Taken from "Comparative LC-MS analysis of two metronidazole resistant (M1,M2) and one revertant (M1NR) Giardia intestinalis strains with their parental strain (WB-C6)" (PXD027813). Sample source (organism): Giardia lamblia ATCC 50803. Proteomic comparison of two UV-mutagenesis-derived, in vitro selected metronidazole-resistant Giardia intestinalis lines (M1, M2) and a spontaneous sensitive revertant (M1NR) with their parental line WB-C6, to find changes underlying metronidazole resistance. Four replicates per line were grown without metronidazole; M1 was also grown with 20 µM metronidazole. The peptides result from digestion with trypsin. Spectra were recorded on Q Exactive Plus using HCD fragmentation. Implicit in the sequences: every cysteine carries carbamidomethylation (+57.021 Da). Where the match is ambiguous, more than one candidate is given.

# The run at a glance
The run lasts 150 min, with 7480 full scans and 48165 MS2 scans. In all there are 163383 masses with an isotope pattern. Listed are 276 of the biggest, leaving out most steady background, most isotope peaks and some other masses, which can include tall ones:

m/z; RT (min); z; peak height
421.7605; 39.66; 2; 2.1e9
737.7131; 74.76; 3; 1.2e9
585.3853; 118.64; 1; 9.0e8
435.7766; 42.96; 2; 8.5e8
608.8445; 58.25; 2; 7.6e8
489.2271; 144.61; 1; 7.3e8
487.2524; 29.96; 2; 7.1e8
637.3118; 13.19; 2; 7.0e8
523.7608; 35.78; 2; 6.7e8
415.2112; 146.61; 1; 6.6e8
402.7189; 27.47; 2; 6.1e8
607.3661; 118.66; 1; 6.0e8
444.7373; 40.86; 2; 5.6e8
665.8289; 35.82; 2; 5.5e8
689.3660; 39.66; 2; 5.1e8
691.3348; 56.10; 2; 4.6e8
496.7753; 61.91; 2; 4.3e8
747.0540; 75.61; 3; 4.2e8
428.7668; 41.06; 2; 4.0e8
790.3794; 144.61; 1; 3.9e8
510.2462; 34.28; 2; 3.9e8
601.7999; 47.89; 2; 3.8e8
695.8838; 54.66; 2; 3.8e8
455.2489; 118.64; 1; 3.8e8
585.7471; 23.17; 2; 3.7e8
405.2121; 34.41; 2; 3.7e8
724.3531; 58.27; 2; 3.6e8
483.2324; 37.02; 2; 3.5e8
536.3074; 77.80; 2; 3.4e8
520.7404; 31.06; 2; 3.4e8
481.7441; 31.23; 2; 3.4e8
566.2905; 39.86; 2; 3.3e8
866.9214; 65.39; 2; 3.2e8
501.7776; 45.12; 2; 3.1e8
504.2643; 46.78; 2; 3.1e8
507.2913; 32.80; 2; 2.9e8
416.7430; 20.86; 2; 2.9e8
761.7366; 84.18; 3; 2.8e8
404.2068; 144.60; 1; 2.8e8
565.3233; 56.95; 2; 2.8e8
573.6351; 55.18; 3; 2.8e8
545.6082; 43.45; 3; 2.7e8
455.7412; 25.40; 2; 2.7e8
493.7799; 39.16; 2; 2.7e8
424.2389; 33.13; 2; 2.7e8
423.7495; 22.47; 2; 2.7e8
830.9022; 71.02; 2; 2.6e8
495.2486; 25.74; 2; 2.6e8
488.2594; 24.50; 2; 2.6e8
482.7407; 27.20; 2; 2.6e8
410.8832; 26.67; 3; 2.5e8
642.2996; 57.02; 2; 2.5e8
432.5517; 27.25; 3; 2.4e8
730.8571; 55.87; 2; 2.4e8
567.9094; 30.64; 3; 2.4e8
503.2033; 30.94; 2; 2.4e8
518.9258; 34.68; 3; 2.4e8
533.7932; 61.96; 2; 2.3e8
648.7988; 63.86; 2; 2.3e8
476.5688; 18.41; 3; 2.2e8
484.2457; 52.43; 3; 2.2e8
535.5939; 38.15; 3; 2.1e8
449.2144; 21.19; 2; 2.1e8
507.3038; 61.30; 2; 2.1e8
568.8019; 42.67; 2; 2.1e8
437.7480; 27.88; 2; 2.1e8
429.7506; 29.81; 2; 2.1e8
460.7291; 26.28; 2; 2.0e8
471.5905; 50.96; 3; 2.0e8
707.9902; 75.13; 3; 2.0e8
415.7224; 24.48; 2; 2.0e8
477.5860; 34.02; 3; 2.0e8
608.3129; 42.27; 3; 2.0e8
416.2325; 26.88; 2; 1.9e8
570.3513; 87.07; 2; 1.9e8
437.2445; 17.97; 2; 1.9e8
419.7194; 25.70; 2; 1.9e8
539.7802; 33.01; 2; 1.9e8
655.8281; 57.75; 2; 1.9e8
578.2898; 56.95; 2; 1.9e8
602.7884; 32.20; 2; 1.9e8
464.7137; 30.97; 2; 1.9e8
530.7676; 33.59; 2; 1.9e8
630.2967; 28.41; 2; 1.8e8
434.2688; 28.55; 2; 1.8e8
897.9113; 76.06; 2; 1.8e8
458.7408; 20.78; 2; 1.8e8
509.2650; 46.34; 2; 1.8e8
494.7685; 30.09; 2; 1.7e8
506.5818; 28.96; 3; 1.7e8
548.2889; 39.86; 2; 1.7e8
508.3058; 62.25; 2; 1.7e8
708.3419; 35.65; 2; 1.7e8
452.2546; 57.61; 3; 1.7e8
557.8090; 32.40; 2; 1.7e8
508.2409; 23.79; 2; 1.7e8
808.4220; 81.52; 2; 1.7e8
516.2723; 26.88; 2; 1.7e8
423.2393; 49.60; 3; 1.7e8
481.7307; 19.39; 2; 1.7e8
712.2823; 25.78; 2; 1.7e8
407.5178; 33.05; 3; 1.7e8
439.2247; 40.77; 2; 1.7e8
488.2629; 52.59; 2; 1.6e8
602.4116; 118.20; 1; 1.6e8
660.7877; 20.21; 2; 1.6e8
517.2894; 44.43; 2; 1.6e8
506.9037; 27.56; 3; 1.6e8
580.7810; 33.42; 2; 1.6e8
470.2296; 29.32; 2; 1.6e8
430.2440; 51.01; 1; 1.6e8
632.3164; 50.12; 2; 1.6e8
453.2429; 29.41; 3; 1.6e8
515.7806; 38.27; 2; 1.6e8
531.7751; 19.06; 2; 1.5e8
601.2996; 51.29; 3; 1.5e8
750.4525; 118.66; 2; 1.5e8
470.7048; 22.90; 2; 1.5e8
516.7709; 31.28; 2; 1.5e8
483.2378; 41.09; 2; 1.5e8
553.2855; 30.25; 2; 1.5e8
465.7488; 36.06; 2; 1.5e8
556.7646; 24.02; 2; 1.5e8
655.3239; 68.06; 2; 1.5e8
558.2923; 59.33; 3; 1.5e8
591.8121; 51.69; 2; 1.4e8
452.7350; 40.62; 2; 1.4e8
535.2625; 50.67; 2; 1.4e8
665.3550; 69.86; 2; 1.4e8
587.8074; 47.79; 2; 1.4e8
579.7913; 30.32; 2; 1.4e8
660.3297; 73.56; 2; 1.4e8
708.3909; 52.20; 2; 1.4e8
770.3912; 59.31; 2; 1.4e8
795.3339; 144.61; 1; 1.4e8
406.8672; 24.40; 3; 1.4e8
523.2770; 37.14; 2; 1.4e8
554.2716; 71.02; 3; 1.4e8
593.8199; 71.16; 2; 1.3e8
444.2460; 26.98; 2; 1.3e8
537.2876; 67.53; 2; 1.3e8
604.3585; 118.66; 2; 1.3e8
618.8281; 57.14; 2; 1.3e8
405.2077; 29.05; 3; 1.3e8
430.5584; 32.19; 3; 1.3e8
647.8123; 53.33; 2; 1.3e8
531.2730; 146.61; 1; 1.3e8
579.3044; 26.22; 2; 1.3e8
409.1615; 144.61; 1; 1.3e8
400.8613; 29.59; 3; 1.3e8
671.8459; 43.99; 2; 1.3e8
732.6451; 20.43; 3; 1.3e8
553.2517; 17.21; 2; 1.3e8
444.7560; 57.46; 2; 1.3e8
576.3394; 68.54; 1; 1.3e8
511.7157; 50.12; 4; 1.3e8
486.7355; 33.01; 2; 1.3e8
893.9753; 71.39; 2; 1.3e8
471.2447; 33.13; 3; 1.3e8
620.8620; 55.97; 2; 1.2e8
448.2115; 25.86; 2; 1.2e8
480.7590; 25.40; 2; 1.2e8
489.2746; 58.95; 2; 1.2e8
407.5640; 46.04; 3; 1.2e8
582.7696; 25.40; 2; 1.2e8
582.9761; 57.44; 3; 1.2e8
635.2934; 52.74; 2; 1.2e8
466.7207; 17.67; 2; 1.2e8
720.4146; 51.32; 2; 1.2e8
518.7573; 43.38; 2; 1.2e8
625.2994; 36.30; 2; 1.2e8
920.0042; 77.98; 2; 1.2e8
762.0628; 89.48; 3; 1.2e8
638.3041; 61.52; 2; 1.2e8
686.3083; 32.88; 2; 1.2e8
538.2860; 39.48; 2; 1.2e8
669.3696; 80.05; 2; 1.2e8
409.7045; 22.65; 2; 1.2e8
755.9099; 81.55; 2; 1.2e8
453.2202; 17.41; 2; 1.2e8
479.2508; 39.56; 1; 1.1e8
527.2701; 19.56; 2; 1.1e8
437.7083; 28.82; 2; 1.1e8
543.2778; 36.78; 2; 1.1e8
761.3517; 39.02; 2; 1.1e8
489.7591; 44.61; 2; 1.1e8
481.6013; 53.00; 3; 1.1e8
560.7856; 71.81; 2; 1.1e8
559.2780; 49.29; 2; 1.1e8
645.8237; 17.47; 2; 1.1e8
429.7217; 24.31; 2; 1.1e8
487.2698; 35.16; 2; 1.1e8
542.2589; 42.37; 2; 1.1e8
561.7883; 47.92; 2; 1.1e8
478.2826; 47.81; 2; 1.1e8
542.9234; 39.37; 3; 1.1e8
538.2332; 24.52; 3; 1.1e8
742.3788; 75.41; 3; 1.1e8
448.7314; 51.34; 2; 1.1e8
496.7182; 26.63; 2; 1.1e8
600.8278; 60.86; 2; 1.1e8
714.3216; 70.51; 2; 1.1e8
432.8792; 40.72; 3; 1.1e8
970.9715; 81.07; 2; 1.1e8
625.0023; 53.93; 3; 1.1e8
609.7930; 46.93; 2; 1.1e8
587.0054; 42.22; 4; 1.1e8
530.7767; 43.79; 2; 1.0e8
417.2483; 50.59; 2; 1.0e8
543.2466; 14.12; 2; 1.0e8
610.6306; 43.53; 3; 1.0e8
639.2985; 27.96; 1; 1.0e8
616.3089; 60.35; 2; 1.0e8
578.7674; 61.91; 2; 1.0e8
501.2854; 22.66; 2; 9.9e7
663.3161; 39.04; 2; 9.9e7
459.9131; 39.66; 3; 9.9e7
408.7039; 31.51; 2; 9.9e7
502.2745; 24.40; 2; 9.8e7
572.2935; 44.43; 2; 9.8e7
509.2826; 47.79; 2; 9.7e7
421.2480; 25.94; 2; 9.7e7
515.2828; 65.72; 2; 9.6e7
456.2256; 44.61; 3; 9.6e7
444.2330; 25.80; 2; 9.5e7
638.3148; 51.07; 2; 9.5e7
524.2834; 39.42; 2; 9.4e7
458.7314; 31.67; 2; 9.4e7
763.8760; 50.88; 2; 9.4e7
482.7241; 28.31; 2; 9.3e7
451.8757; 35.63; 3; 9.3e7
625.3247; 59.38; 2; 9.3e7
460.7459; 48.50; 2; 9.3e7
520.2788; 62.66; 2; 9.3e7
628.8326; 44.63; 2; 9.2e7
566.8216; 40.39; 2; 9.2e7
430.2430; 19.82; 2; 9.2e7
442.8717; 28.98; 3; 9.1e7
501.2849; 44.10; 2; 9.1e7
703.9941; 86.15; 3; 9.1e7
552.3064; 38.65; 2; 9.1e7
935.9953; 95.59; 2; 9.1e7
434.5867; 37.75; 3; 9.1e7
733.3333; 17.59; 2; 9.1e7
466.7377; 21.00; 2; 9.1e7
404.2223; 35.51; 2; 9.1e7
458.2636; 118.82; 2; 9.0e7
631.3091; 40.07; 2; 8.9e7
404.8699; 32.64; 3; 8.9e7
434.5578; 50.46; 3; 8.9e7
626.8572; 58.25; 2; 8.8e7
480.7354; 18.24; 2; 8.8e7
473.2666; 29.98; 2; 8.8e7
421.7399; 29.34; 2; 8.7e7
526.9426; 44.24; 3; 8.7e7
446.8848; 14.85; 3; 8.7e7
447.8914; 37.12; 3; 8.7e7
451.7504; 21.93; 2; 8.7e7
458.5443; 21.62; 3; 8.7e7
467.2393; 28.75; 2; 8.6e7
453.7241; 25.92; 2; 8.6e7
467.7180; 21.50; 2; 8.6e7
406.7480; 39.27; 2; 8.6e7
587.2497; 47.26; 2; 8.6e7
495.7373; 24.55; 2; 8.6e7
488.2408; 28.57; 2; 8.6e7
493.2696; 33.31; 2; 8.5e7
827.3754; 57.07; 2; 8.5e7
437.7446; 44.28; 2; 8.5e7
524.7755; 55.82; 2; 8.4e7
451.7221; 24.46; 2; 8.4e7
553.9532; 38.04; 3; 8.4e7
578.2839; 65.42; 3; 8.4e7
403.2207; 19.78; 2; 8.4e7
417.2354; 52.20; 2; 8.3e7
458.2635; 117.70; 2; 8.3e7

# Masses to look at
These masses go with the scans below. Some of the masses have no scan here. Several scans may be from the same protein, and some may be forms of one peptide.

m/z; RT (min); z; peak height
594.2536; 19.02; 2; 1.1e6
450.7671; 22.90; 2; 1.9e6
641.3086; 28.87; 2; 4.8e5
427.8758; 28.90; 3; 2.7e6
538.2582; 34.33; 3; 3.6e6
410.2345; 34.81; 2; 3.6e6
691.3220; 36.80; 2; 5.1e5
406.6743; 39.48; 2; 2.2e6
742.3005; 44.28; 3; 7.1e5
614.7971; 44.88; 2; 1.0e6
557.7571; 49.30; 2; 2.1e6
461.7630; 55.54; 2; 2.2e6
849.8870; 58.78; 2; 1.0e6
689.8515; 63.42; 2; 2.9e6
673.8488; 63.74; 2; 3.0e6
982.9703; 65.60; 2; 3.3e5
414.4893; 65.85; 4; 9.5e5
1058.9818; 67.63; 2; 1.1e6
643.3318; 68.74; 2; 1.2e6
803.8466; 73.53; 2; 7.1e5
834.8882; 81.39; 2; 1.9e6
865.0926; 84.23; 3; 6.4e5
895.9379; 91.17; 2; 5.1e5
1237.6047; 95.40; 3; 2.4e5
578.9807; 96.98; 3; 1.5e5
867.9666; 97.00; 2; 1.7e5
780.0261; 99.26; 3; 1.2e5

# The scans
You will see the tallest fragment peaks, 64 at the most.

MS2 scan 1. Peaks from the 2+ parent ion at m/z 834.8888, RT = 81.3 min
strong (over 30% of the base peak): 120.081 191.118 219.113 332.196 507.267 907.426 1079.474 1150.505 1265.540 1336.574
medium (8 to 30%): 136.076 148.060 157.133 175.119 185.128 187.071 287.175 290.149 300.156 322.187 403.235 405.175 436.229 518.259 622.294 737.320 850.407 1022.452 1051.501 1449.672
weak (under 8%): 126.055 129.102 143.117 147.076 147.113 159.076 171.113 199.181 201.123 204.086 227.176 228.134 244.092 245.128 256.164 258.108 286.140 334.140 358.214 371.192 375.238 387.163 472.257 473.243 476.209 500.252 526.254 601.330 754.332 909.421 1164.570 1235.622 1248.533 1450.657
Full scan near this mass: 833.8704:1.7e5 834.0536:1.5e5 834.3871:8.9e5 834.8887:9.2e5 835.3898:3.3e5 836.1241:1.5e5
Best candidate: FALADAGDGLDDANFR via the M+1 peak
Posterior probability: 0.99
Fragment annotation:
* 120.081 = immonium F
* 143.117 = GL-CO internal
* 157.133 = AL-CO internal
* 159.076 = AD-CO internal
* 171.113 = GL internal
* 175.119 = y1
* 185.128 = AL internal
* 187.071 = AD internal
* 191.118 = a2
* 219.113 = b2
* 244.092 = DAG internal
* 256.164 = ALA internal
* 258.108 = ADA internal
* 286.140 = DGL internal
* 300.156 = LAD internal
* 322.187 = y2
* 332.196 = b3
* 371.192 = ALAD internal
* 375.238 = a4
* 403.235 = b4
* 436.229 = y3
* 500.252 = b5-H2O
* 507.267 = y4
* 518.259 = b5
* 622.294 = y5
* 737.320 = y6
* 850.407 = y7
* 907.426 = y8
* 1022.452 = y9
* 1079.474 = y10
* 1150.505 = y11
* 1265.540 = y12
* 1336.574 = y13
* 1449.672 = y14

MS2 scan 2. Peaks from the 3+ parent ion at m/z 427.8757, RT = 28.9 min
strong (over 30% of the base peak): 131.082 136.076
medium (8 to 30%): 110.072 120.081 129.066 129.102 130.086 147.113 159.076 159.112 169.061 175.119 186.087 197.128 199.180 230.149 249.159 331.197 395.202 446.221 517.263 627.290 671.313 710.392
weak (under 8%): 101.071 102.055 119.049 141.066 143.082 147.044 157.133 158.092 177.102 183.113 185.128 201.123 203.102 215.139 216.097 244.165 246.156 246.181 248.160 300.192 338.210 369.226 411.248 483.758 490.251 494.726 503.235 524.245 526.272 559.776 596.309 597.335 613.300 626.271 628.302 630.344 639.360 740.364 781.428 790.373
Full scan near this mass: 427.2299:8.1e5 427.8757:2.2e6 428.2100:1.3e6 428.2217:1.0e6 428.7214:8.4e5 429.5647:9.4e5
Best candidate: YLNTYHDEVK
Posterior probability: 0.99
Fragment annotation:
* 102.055 = immonium E
* 110.072 = immonium H
* 129.102 = y1-H2O
* 130.086 = y1-NH3
* 136.076 = immonium Y
* 147.113 = y1
* 246.181 = y2
* 249.159 = a2
* 490.251 = y4
* 494.726 = y8-NH3²⁺
* 503.235 = y8²⁺
* 559.776 = y9²⁺
* 790.373 = y6

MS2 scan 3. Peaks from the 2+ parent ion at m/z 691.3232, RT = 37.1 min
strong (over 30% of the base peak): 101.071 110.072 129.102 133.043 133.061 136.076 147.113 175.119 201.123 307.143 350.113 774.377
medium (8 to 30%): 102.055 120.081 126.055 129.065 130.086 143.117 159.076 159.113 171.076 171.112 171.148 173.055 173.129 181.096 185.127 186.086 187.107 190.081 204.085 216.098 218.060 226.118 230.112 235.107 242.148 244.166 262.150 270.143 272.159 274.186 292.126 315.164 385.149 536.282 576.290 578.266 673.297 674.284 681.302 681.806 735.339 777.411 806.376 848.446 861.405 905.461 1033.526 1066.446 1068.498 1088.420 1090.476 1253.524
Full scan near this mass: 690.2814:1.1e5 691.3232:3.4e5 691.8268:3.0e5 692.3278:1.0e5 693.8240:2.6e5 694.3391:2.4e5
Best candidate: KYDNSPFPEER
Posterior probability: 0.99
Fragment annotation:
* 102.055 = immonium E
* 120.081 = immonium F
* 136.076 = immonium Y
* 175.119 = y1
* 774.377 = y6
* 861.405 = y7
* 1090.476 = y9
* 1253.524 = y10

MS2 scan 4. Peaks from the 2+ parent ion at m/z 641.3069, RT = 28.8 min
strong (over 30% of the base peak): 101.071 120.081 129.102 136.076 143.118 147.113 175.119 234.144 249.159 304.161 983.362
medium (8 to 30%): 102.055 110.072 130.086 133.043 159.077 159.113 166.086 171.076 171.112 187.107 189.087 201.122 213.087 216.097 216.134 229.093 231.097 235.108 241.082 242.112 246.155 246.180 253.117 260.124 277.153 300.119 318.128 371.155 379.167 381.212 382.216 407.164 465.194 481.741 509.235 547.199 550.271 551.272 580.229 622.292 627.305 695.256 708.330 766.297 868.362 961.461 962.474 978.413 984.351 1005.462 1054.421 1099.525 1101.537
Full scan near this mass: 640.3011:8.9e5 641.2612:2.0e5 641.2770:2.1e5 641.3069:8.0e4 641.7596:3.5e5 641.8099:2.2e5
Best candidate: YLNTYHDEVK
Posterior probability: 0.90
Fragment annotation:
* 102.055 = immonium E
* 110.072 = immonium H
* 129.102 = y1-H2O
* 130.086 = y1-NH3
* 136.076 = immonium Y
* 147.113 = y1
* 246.180 = y2
* 249.159 = a2
* 277.153 = b2
* 627.305 = y5
* 1005.462 = y8

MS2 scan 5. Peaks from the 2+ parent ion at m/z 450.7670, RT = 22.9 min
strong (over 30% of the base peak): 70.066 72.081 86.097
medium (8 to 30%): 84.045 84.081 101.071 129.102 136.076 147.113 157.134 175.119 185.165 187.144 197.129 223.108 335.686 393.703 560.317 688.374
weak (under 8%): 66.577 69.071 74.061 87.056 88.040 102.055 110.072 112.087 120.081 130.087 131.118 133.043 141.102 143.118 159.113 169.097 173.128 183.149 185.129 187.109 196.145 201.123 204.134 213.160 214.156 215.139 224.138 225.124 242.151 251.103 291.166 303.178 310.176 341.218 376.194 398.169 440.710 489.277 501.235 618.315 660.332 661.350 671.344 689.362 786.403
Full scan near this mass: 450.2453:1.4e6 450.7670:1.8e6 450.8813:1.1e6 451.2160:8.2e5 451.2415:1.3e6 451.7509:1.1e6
Best candidate: VIQAINSR
Posterior probability: 0.99
Fragment annotation:
* 72.081 = immonium V
* 84.045 = immonium Q-NH3
* 86.097 = immonium L/I
* 87.056 = immonium N
* 101.071 = immonium Q
* 112.087 = immonium R-NH3
* 175.119 = y1
* 185.165 = a2
* 213.160 = b2
* 335.686 = y6-H2O²⁺
* 341.218 = b3
* 376.194 = y3
* 489.277 = y4
* 560.317 = y5
* 671.344 = y6-NH3
* 688.374 = y6

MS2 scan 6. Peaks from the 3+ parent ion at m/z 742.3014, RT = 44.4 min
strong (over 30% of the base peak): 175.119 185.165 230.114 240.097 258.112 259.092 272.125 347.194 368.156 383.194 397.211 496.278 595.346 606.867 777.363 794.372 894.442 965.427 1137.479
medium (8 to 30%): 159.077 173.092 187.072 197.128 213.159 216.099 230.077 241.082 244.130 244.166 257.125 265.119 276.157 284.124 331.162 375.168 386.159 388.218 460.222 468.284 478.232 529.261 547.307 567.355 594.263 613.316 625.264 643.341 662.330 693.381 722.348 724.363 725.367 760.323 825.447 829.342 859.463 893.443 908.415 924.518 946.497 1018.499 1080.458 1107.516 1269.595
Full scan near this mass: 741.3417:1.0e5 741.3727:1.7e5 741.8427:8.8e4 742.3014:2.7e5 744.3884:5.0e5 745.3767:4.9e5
Best candidate: EQQQEGEEEGDGMDDSLAEK via the M+1 peak
Posterior probability: 0.99
Fragment annotation:
* 230.077 = GDG internal
* 230.114 = a2
* 240.097 = b2-H2O
* 241.082 = b2-NH3
* 258.112 = b2
* 276.157 = y2
* 347.194 = y3
* 368.156 = b3-H2O
* 547.307 = y5
* 625.264 = b5-H2O
* 662.330 = y6
* 760.323 = y7-NH3
* 777.363 = y7
* 829.342 = b7
* 908.415 = y8
* 965.427 = y9
* 1080.458 = y10
* 1137.479 = y11

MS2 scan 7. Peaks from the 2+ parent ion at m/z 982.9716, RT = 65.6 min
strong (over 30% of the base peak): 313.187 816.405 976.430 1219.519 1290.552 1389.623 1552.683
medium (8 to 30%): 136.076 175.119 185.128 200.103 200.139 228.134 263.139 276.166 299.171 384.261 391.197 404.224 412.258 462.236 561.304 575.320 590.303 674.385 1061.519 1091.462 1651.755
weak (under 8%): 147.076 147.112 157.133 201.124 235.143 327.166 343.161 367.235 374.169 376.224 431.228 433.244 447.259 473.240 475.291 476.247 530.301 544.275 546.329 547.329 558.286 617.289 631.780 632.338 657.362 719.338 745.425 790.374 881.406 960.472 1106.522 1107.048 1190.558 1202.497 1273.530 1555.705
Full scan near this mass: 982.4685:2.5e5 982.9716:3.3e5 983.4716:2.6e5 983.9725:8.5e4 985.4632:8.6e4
Best candidate: IAQVYVAQDCPEWQTR via the M+1 peak
Posterior probability: 0.99
Fragment annotation:
* 136.076 = immonium Y
* 157.133 = a2
* 175.119 = y1
* 185.128 = b2
* 200.103 = AQ internal
* 200.139 = QV-CO internal
* 228.134 = QV internal
* 235.143 = VY-CO internal
* 263.139 = VY internal
* 276.166 = y2
* 299.171 = AQV internal
* 313.187 = b3
* 384.261 = a4
* 391.197 = QVY internal
* 404.224 = y3
* 412.258 = b4
* 433.244 = VYVA internal
* 462.236 = AQVY internal
* 558.286 = b5-NH3
* 575.320 = b5
* 590.303 = y4
* 657.362 = b6-NH3
* 674.385 = b6
* 719.338 = y5
* 745.425 = b7
* 816.405 = y6
* 881.406 = y14-H2O²⁺
* 976.430 = y7
* 1091.462 = y8
* 1202.497 = y9-NH3
* 1219.519 = y9
* 1273.530 = y10-NH3
* 1290.552 = y10
* 1389.623 = y11
* 1552.683 = y12
* 1651.755 = y13

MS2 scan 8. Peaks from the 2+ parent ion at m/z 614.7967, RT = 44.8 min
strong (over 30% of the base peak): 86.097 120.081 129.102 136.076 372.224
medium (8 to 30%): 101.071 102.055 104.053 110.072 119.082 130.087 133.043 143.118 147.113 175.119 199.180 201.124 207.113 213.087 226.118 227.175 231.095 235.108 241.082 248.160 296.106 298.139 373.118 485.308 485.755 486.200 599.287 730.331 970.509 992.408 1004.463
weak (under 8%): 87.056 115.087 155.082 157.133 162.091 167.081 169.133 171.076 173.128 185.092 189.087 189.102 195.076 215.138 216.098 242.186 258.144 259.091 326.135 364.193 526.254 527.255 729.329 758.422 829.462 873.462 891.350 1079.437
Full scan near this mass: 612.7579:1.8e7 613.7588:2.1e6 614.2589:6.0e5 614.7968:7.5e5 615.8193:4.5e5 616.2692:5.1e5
Best candidate: EEPDCIIPQK
Posterior probability: 0.99
Fragment annotation:
* 86.097 = immonium L/I
* 101.071 = immonium Q
* 102.055 = a1
* 129.102 = y1-H2O
* 130.087 = y1-NH3
* 133.043 = immonium C(cam)
* 147.113 = y1
* 231.095 = a2
* 241.082 = b2-H2O
* 258.144 = y2-NH3
* 259.091 = b2
* 372.224 = y3
* 373.118 = PDC internal
* 485.308 = y4
* 485.755 = y8²⁺
* 486.200 = PDCI internal
* 599.287 = PDCII internal
* 758.422 = y6
* 970.509 = y8

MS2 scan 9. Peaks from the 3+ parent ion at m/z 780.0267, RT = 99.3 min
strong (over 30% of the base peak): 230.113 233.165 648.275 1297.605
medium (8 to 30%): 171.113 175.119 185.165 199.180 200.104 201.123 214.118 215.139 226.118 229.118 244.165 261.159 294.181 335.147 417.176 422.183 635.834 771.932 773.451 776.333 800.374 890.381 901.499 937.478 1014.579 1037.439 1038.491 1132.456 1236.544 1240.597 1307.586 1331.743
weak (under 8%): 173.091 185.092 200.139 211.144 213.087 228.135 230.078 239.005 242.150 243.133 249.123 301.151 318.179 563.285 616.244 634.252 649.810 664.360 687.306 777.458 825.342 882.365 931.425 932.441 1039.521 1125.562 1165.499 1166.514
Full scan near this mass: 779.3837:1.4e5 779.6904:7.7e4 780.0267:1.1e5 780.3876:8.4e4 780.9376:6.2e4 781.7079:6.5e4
Best candidate: NDDGLTALMVAAQFNQPESCR via the M+1 peak
Posterior probability: 0.99
Fragment annotation:
* 175.119 = y1
* 230.078 = b2
* 242.150 = VAA internal
* 335.147 = y2
* 422.183 = y3
* 648.275 = y5
* 687.306 = b7
* 776.333 = y6
* 800.374 = b8
* 890.381 = y7
* 931.425 = b9
* 1037.439 = y8
* 1165.499 = y9
* 1236.544 = y10
* 1307.586 = y11

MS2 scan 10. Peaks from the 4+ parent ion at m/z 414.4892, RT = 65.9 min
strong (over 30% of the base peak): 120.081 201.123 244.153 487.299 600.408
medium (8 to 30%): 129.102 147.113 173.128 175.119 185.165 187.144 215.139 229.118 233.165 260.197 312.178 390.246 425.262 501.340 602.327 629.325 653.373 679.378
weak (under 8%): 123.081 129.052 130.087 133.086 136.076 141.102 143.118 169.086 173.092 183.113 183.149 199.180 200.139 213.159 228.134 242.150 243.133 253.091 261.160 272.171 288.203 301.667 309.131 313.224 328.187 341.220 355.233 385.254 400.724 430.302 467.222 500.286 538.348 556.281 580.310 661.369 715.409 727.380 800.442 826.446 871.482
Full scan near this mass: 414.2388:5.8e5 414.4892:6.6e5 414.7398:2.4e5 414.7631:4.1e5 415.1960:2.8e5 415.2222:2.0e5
Best candidate: IFLDHTLVLDPSKR via the M+1 peak
Posterior probability: 0.99
Fragment annotation:
* 120.081 = immonium F
* 175.119 = y1
* 233.165 = a2
* 244.153 = y4²⁺
* 261.160 = b2
* 301.667 = y5²⁺
* 328.187 = VLD internal
* 390.246 = y3
* 467.222 = LDHT internal
* 487.299 = y4
* 602.327 = y5
* 715.409 = y6
* 727.380 = b6

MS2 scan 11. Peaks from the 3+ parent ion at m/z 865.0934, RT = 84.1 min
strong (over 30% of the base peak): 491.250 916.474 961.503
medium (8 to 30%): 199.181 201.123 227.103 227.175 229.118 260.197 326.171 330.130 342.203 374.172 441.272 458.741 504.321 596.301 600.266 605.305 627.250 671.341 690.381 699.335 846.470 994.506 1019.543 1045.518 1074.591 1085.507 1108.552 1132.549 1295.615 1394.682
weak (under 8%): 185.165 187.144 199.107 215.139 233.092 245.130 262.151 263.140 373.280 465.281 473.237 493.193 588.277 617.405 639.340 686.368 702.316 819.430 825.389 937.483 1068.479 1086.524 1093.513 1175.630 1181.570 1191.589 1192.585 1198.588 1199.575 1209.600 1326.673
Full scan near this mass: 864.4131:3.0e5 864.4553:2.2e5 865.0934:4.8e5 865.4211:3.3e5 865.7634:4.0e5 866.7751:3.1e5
Best candidate: DLLVQNNQCIVYSEPESEVISR via the M+1 peak
Posterior probability: 0.99
Fragment annotation:
* 199.107 = EP-CO internal
* 199.181 = LL-CO internal
* 201.123 = a2
* 227.103 = EP internal
* 227.175 = LL internal
* 229.118 = b2
* 262.151 = y2
* 263.140 = VY internal
* 342.203 = b3
* 441.272 = b4
* 458.741 = y8²⁺
* 690.381 = y6
* 819.430 = y7
* 916.474 = y8
* 1045.518 = y9
* 1068.479 = b9-NH3
* 1085.507 = b9
* 1132.549 = y10
* 1181.570 = b10-NH3
* 1198.588 = b10
* 1295.615 = y11
* 1394.682 = y12

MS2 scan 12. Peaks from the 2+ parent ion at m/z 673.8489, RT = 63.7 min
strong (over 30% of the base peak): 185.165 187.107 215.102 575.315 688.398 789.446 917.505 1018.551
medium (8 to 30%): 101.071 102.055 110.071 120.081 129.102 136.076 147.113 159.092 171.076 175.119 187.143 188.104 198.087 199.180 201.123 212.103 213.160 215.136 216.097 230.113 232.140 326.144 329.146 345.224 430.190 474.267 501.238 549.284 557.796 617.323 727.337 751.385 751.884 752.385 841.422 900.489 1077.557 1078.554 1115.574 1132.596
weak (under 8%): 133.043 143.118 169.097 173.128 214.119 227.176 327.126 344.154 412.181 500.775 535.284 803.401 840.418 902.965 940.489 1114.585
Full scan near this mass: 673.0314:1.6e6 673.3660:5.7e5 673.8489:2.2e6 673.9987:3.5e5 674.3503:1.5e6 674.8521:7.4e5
Best candidate: DVNTQTLTELGR
Posterior probability: 0.99
Fragment annotation:
* 101.071 = immonium Q
* 102.055 = immonium E
* 175.119 = y1
* 187.107 = a2
* 188.104 = NT-CO internal
* 198.087 = NT-H2O internal
* 212.103 = TQ-H2O internal
* 214.119 = VN internal
* 215.102 = b2
* 216.097 = NT internal
* 230.113 = TQ internal
* 232.140 = y2
* 326.144 = NTQ-H2O internal
* 329.146 = b3
* 344.154 = NTQ internal
* 345.224 = y3
* 412.181 = b4-H2O
* 430.190 = b4
* 474.267 = y4
* 500.775 = y9-H2O²⁺
* 557.796 = y10-H2O²⁺
* 575.315 = y5
* 688.398 = y6
* 789.446 = y7
* 917.505 = y8
* 1018.551 = y9
* 1114.585 = y10-H2O
* 1132.596 = y10

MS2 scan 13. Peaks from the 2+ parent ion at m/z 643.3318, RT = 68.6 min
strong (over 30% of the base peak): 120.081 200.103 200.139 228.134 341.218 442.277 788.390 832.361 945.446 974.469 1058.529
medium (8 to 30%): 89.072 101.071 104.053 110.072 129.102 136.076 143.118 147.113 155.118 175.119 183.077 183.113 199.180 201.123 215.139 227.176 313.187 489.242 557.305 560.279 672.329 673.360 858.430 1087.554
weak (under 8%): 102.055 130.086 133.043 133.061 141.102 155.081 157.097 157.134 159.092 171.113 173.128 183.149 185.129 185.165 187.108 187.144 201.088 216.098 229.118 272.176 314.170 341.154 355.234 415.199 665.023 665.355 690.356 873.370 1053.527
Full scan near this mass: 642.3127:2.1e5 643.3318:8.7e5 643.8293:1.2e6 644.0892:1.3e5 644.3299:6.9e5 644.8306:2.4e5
Best candidate: NILLCDDGPLR
Posterior probability: 0.99
Fragment annotation:
* 133.043 = immonium C(cam)
* 175.119 = y1
* 200.139 = a2
* 228.134 = b2
* 341.218 = b3
* 442.277 = y4
* 557.305 = y5
* 672.329 = y6
* 832.361 = y7
* 945.446 = y8
* 1058.529 = y9

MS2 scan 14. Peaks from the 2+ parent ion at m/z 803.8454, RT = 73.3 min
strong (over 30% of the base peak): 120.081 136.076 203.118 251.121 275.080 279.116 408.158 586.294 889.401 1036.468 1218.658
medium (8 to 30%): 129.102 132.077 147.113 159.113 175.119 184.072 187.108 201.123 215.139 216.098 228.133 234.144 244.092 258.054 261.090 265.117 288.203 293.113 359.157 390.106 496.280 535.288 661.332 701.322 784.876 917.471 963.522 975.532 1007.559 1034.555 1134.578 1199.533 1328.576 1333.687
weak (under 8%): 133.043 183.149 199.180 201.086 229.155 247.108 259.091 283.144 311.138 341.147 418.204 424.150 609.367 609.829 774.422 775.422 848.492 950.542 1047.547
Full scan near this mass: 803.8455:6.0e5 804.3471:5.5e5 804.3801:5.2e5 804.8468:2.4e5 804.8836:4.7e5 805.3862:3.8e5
Best candidate: FMEYFSTDPAGADR
Posterior probability: 0.99
Fragment annotation:
* 120.081 = immonium F
* 136.076 = immonium Y
* 175.119 = y1
* 244.092 = GAD internal
* 251.121 = a2
* 261.090 = ME internal
* 265.117 = EY-CO internal
* 279.116 = b2
* 283.144 = YF-CO internal
* 293.113 = EY internal
* 311.138 = YF internal
* 341.147 = DPAG internal
* 408.158 = b3
* 418.204 = y4
* 424.150 = MEY internal
* 586.294 = y6
* 701.322 = y7
* 889.401 = y9
* 1036.468 = y10
* 1199.533 = y11
* 1328.576 = y12

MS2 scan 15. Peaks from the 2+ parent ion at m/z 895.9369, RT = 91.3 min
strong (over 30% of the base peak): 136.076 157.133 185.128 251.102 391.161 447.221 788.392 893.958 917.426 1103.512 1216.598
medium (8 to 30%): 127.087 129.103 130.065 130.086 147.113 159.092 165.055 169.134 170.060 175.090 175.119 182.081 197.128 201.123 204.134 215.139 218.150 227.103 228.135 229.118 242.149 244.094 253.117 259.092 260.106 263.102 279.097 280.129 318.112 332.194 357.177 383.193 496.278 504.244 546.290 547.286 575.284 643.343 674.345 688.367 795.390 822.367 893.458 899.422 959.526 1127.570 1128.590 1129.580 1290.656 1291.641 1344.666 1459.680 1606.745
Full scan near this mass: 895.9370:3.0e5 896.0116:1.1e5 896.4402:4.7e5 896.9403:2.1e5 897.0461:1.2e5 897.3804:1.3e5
Best candidate: AIFDQLWENQVDNAK
Posterior probability: 0.99
Fragment annotation:
* 129.103 = y1-H2O
* 130.086 = y1-NH3
* 147.113 = y1
* 157.133 = a2
* 159.092 = immonium W
* 185.128 = b2
* 201.123 = y2-NH3
* 218.150 = y2
* 228.135 = QV internal
* 242.149 = QL internal
* 244.094 = DQ internal
* 263.102 = FD internal
* 332.194 = b3
* 357.177 = DQL internal
* 391.161 = FDQ internal
* 447.221 = b4
* 504.244 = IFDQ internal
* 546.290 = y5
* 547.286 = a5
* 575.284 = b5
* 674.345 = y6
* 688.367 = b6
* 788.392 = y7
* 899.422 = y8-H2O
* 917.426 = y8
* 1103.512 = y9
* 1216.598 = y10
* 1344.666 = b11
* 1459.680 = b12
* 1606.745 = y13

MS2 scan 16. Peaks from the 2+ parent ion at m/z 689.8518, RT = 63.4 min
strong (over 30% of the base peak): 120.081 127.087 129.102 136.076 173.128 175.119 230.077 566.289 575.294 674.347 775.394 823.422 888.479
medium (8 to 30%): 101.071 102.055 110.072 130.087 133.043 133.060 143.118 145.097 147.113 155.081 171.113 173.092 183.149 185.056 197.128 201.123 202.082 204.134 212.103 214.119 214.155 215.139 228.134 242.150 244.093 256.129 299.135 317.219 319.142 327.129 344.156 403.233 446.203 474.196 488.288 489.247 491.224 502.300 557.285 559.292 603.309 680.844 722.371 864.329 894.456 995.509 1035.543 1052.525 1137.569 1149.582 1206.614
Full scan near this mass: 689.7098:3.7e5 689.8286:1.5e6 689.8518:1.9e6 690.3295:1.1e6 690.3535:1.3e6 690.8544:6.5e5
Best candidate: ATGNFLTADEAIR
Posterior probability: 0.99
Fragment annotation:
* 102.055 = immonium E
* 120.081 = immonium F
* 145.097 = a2
* 155.081 = b2-H2O
* 173.092 = b2
* 175.119 = y1
* 197.128 = LT-H2O internal
* 212.103 = b3-H2O
* 215.139 = LT internal
* 319.142 = GNF internal
* 327.129 = b4-NH3
* 344.156 = b4
* 474.196 = b5-NH3
* 488.288 = y4
* 491.224 = b5
* 566.289 = y10-H2O²⁺
* 575.294 = y10²⁺
* 603.309 = y5
* 674.347 = y6
* 680.844 = p-H2O²⁺
* 775.394 = y7
* 888.479 = y8
* 1035.543 = y9
* 1149.582 = y10
* 1206.614 = y11
Probably co-isolated: DNPGTATFEELGK [z=2] - y1 147.113, y2 204.134, b2 230.077, y3 317.219, y6 722.371, y7 823.422, y8 894.456, y9 995.509, y10 1052.525

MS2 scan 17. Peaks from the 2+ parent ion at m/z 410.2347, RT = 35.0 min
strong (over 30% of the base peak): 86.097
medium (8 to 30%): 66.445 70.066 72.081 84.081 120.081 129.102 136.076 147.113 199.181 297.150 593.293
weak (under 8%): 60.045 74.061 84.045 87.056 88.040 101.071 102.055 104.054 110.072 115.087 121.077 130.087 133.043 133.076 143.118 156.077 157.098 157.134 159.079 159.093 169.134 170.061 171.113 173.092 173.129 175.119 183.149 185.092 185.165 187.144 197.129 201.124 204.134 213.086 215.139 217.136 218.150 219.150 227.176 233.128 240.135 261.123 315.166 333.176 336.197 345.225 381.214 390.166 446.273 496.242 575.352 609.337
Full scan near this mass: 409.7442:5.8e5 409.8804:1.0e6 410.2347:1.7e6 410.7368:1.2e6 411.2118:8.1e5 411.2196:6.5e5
Best candidate: LIPYEGK
Posterior probability: 0.98
Fragment annotation:
* 70.066 = immonium P
* 84.045 = immonium E-H2O
* 84.081 = immonium K-NH3
* 86.097 = immonium L/I
* 102.055 = immonium E
* 129.102 = y1-H2O
* 130.087 = y1-NH3
* 136.076 = immonium Y
* 147.113 = y1
* 199.181 = a2
* 204.134 = y2
* 227.176 = b2
* 233.128 = PY-CO internal
* 261.123 = PY internal
* 297.150 = y5²⁺
* 315.166 = y3-H2O
* 333.176 = y3
* 390.166 = PYE internal
* 496.242 = y4
* 593.293 = y5

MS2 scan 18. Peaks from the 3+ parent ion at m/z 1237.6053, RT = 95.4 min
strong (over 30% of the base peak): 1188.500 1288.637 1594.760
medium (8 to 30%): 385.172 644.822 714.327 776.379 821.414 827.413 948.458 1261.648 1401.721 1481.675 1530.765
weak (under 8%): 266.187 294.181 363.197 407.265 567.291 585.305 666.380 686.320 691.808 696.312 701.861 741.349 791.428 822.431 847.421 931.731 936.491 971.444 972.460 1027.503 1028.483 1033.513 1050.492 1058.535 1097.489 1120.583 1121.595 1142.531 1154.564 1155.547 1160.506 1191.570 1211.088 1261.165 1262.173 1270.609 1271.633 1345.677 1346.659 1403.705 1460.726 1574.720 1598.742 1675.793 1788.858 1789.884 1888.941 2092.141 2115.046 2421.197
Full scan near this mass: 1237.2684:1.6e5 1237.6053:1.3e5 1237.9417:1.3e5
Best candidate: LADEIEHYGCPPVLPTADSLELPGSVTASENAIDK via the M+2 peak
Posterior probability: 0.90
Fragment annotation:
* 294.181 = PPV internal
* 385.172 = PTAD internal
* 407.265 = PPVL internal
* 644.822 = y13²⁺
* 691.808 = b12²⁺
* 741.349 = b13²⁺
* 776.379 = y7
* 822.431 = y16²⁺
* 847.421 = y8
* 948.458 = y9
* 971.444 = b8
* 1028.483 = b9
* 1160.506 = a10
* 1188.500 = b10
* 1191.570 = y12
* 1211.088 = b22²⁺
* 1261.165 = y25²⁺
* 1288.637 = y13
* 1401.721 = y14
* 1481.675 = b13
* 1530.765 = y15
* 1594.760 = b14
* 2115.046 = y21
* 2421.197 = b22

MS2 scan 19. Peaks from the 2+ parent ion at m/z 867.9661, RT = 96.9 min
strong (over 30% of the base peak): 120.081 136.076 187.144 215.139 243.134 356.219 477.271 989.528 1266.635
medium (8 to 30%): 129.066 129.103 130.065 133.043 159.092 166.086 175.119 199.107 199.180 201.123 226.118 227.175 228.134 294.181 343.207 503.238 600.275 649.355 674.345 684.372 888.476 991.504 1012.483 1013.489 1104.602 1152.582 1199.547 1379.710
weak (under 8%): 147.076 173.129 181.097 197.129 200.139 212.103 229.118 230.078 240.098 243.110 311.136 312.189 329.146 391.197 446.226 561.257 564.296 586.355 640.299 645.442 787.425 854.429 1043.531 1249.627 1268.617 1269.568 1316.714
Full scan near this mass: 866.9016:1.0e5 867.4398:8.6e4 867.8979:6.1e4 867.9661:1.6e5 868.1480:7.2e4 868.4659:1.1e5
Best candidate: LELINYTTLLEEQR
Posterior probability: 0.99
Fragment annotation:
* 136.076 = immonium Y
* 175.119 = y1
* 215.139 = a2
* 243.134 = b2
* 356.219 = b3
* 391.197 = INY internal
* 561.257 = y4
* 674.345 = y5
* 787.425 = y6
* 888.476 = y7
* 989.528 = y8
* 1152.582 = y9
* 1249.627 = y10-NH3
* 1266.635 = y10
* 1379.710 = y11

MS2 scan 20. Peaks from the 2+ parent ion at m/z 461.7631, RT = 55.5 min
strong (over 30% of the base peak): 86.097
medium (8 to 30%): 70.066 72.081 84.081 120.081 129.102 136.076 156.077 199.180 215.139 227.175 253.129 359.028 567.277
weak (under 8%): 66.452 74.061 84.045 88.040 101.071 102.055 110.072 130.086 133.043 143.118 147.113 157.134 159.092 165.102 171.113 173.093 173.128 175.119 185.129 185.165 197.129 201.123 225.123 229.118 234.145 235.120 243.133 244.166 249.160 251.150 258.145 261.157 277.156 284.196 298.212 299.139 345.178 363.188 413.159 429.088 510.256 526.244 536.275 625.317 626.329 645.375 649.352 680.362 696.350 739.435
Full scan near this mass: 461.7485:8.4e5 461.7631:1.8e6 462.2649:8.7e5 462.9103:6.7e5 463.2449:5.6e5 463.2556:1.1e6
Best candidate: LLAVICPH
Posterior probability: 0.99
Fragment annotation:
* 70.066 = immonium P
* 72.081 = immonium V
* 86.097 = immonium L/I
* 110.072 = immonium H
* 133.043 = immonium C(cam)
* 143.118 = AV-CO internal
* 156.077 = y1
* 157.134 = LA-CO internal
* 171.113 = AV internal
* 185.129 = LA internal
* 199.180 = a2
* 227.175 = b2
* 235.120 = y2-H2O
* 253.129 = y2
* 284.196 = LAV internal
* 298.212 = b3
* 413.159 = y3
* 526.244 = y4
* 625.317 = y5
* 696.350 = y6

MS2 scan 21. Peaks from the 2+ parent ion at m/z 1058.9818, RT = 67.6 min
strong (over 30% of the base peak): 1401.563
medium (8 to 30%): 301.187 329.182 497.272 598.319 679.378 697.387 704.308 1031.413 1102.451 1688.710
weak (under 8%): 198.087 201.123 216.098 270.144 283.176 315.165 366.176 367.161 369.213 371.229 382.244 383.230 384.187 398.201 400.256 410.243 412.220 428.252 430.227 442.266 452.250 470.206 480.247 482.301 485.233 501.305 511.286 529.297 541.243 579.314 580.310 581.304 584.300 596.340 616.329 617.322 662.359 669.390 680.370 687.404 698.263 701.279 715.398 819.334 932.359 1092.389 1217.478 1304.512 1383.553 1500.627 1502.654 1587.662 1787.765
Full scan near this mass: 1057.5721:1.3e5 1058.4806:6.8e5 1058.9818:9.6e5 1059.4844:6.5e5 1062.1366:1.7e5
Best candidate: GTGIVTSVPSDAPDDYACYK via the M+1 peak
Posterior probability: 0.99
Fragment annotation:
* 198.087 = b3-H2O
* 201.123 = VT internal
* 216.098 = b3
* 301.187 = a4
* 329.182 = b4
* 371.229 = TGIV internal
* 400.256 = a5
* 410.243 = b5-H2O
* 428.252 = b5
* 470.206 = y3
* 501.305 = a6
* 511.286 = b6-H2O
* 529.297 = b6
* 541.243 = y4
* 598.319 = b7-H2O
* 616.329 = b7
* 687.404 = a8
* 697.387 = b8-H2O
* 701.279 = y12²⁺
* 704.308 = y5
* 715.398 = b8
* 819.334 = y6
* 1031.413 = y8
* 1102.451 = y9
* 1217.478 = y10
* 1304.512 = y11
* 1383.553 = y12-H2O
* 1401.563 = y12
* 1500.627 = y13
* 1587.662 = y14
* 1688.710 = y15
* 1787.765 = y16

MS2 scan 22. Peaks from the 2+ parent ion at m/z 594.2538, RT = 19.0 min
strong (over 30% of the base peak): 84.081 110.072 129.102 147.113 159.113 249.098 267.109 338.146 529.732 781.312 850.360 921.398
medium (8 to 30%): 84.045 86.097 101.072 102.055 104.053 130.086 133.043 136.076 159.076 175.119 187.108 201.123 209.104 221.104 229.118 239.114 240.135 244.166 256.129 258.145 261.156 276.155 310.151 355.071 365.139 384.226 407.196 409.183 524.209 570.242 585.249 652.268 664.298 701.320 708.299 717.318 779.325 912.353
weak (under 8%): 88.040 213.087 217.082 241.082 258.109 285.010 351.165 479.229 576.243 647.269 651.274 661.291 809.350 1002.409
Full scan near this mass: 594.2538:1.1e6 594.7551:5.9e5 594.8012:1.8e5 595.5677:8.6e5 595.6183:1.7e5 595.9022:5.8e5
Best candidate: [Acetyl]-SHAADQEMEK
Posterior probability: 0.99
Fragment annotation:
* 84.045 = immonium E-H2O
* 84.081 = immonium K-NH3
* 88.040 = immonium D
* 101.072 = immonium Q
* 102.055 = a1
* 104.053 = immonium M
* 110.072 = immonium H
* 129.102 = y1-H2O
* 130.086 = y1-NH3
* 147.113 = y1
* 209.104 = HA internal
* 239.114 = a2
* 249.098 = b2-H2O
* 258.109 = QE internal
* 258.145 = y2-H2O
* 267.109 = b2
* 276.155 = y2
* 310.151 = a3
* 338.146 = b3
* 407.196 = y3
* 409.183 = b4
* 524.209 = b5
* 529.732 = y9²⁺
* 585.249 = p-H2O²⁺
* 647.269 = y5-NH3
* 652.268 = b6
* 664.298 = y5
* 779.325 = y6
* 781.312 = b7
* 850.360 = y7
* 912.353 = b8
* 921.398 = y8

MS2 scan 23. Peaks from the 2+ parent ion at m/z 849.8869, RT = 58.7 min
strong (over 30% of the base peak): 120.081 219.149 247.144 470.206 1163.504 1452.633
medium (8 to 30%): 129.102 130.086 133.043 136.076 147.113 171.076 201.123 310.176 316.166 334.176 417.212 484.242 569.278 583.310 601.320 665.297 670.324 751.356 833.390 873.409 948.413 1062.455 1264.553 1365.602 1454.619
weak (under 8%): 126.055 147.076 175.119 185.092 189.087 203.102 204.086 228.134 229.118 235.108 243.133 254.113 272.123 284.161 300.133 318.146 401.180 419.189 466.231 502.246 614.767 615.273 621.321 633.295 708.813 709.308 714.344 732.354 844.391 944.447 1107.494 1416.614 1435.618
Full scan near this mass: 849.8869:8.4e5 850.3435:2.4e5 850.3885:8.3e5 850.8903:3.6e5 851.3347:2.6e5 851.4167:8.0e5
Best candidate: VFSTTTNDYTVCYK
Posterior probability: 0.99
Fragment annotation:
* 120.081 = immonium F
* 129.102 = y1-H2O
* 130.086 = y1-NH3
* 133.043 = immonium C(cam)
* 136.076 = immonium Y
* 147.113 = y1
* 171.076 = ST-H2O internal
* 185.092 = TT-H2O internal
* 189.087 = ST internal
* 201.123 = TV internal
* 203.102 = TT internal
* 219.149 = a2
* 235.108 = FS internal
* 247.144 = b2
* 310.176 = y2
* 316.166 = b3-H2O
* 334.176 = b3
* 417.212 = b4-H2O
* 470.206 = y3
* 569.278 = y4
* 670.324 = y5
* 751.356 = b7
* 833.390 = y6
* 948.413 = y7
* 1062.455 = y8
* 1163.504 = y9
* 1264.553 = y10
* 1365.602 = y11
* 1452.633 = y12

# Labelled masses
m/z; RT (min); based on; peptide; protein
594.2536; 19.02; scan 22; [Acetyl]-SHAADQEMEK; RWD domain-containing protein (A0A644F0H5)
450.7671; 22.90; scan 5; VIQAINSR; RWD domain-containing protein (A0A644F0H5)
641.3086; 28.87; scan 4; YLNTYHDEVK; leucine--tRNA ligase (A8BY54)
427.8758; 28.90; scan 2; YLNTYHDEVK; leucine--tRNA ligase (A8BY54)
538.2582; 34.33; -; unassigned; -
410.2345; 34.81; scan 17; LIPYEGK; Kinase, NEK (A8BTK2)
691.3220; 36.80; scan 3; KYDNSPFPEER; Kinase, NEK (A8BTK2)
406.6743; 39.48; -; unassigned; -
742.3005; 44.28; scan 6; EQQQEGEEEGDGMDDSLAEK via the M+1 peak; leucine--tRNA ligase (A8BY54)
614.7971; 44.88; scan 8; EEPDCIIPQK; Kinase, NEK (A8BTK2)
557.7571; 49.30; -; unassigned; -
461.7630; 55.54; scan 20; LLAVICPH; leucine--tRNA ligase (A8BY54)
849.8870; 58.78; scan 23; VFSTTTNDYTVCYK; Kinase, NEK (A8BTK2)
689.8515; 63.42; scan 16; ATGNFLTADEAIR; leucine--tRNA ligase (A8BY54)
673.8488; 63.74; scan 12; DVNTQTLTELGR; Kinase, NEK (A8BTK2)
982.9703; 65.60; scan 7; IAQVYVAQDCPEWQTR via the M+1 peak; leucine--tRNA ligase (A8BY54)
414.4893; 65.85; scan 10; IFLDHTLVLDPSKR via the M+1 peak; Kinase, NEK (A8BTK2)
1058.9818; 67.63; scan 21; GTGIVTSVPSDAPDDYACYK via the M+1 peak; leucine--tRNA ligase (A8BY54)
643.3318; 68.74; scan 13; NILLCDDGPLR; Kinase, NEK (A8BTK2)
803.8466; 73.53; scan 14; FMEYFSTDPAGADR; leucine--tRNA ligase (A8BY54)
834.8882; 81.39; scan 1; FALADAGDGLDDANFR via the M+1 peak; leucine--tRNA ligase (A8BY54)
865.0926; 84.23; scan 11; DLLVQNNQCIVYSEPESEVISR via the M+1 peak; leucine--tRNA ligase (A8BY54)
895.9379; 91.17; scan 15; AIFDQLWENQVDNAK; leucine--tRNA ligase (A8BY54)
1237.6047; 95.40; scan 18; LADEIEHYGCPPVLPTADSLELPGSVTASENAIDK via the M+2 peak; leucine--tRNA ligase (A8BY54)
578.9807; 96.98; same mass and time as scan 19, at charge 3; LELINYTTLLEEQR; leucine--tRNA ligase (A8BY54)
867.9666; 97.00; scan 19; LELINYTTLLEEQR; leucine--tRNA ligase (A8BY54)
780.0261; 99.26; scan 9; NDDGLTALMVAAQFNQPESCR via the M+1 peak; Kinase, NEK (A8BTK2)

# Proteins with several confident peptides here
- Scans 1, 2, 4, 6, 7, 11, 14, 15, 16, 18, 19, 20 and 21: 12 peptides of leucine--tRNA ligase (GL50803_008621, A8BY54). These scans cover residues 100-134, 266-299, 315-329, 430-449, 543-564, 597-606, 694-707, 800-812, 821-836, 953-960 and 1035-1050 of its 1173 residues.
- Scans 3, 8, 9, 10, 12, 13, 17 and 23: 8 peptides of Kinase, NEK (GL50803_005643, A8BTK2). These scans cover residues 40-51, 103-113, 151-161, 175-188, 235-244, 251-264, 380-400 and 654-660 of its 684 residues.
- Scans 5 and 22: 2 peptides of RWD domain-containing protein (GL50803_0040692, A0A644F0H5). These scans cover residues 2-11 and 77-84 of its 189 residues.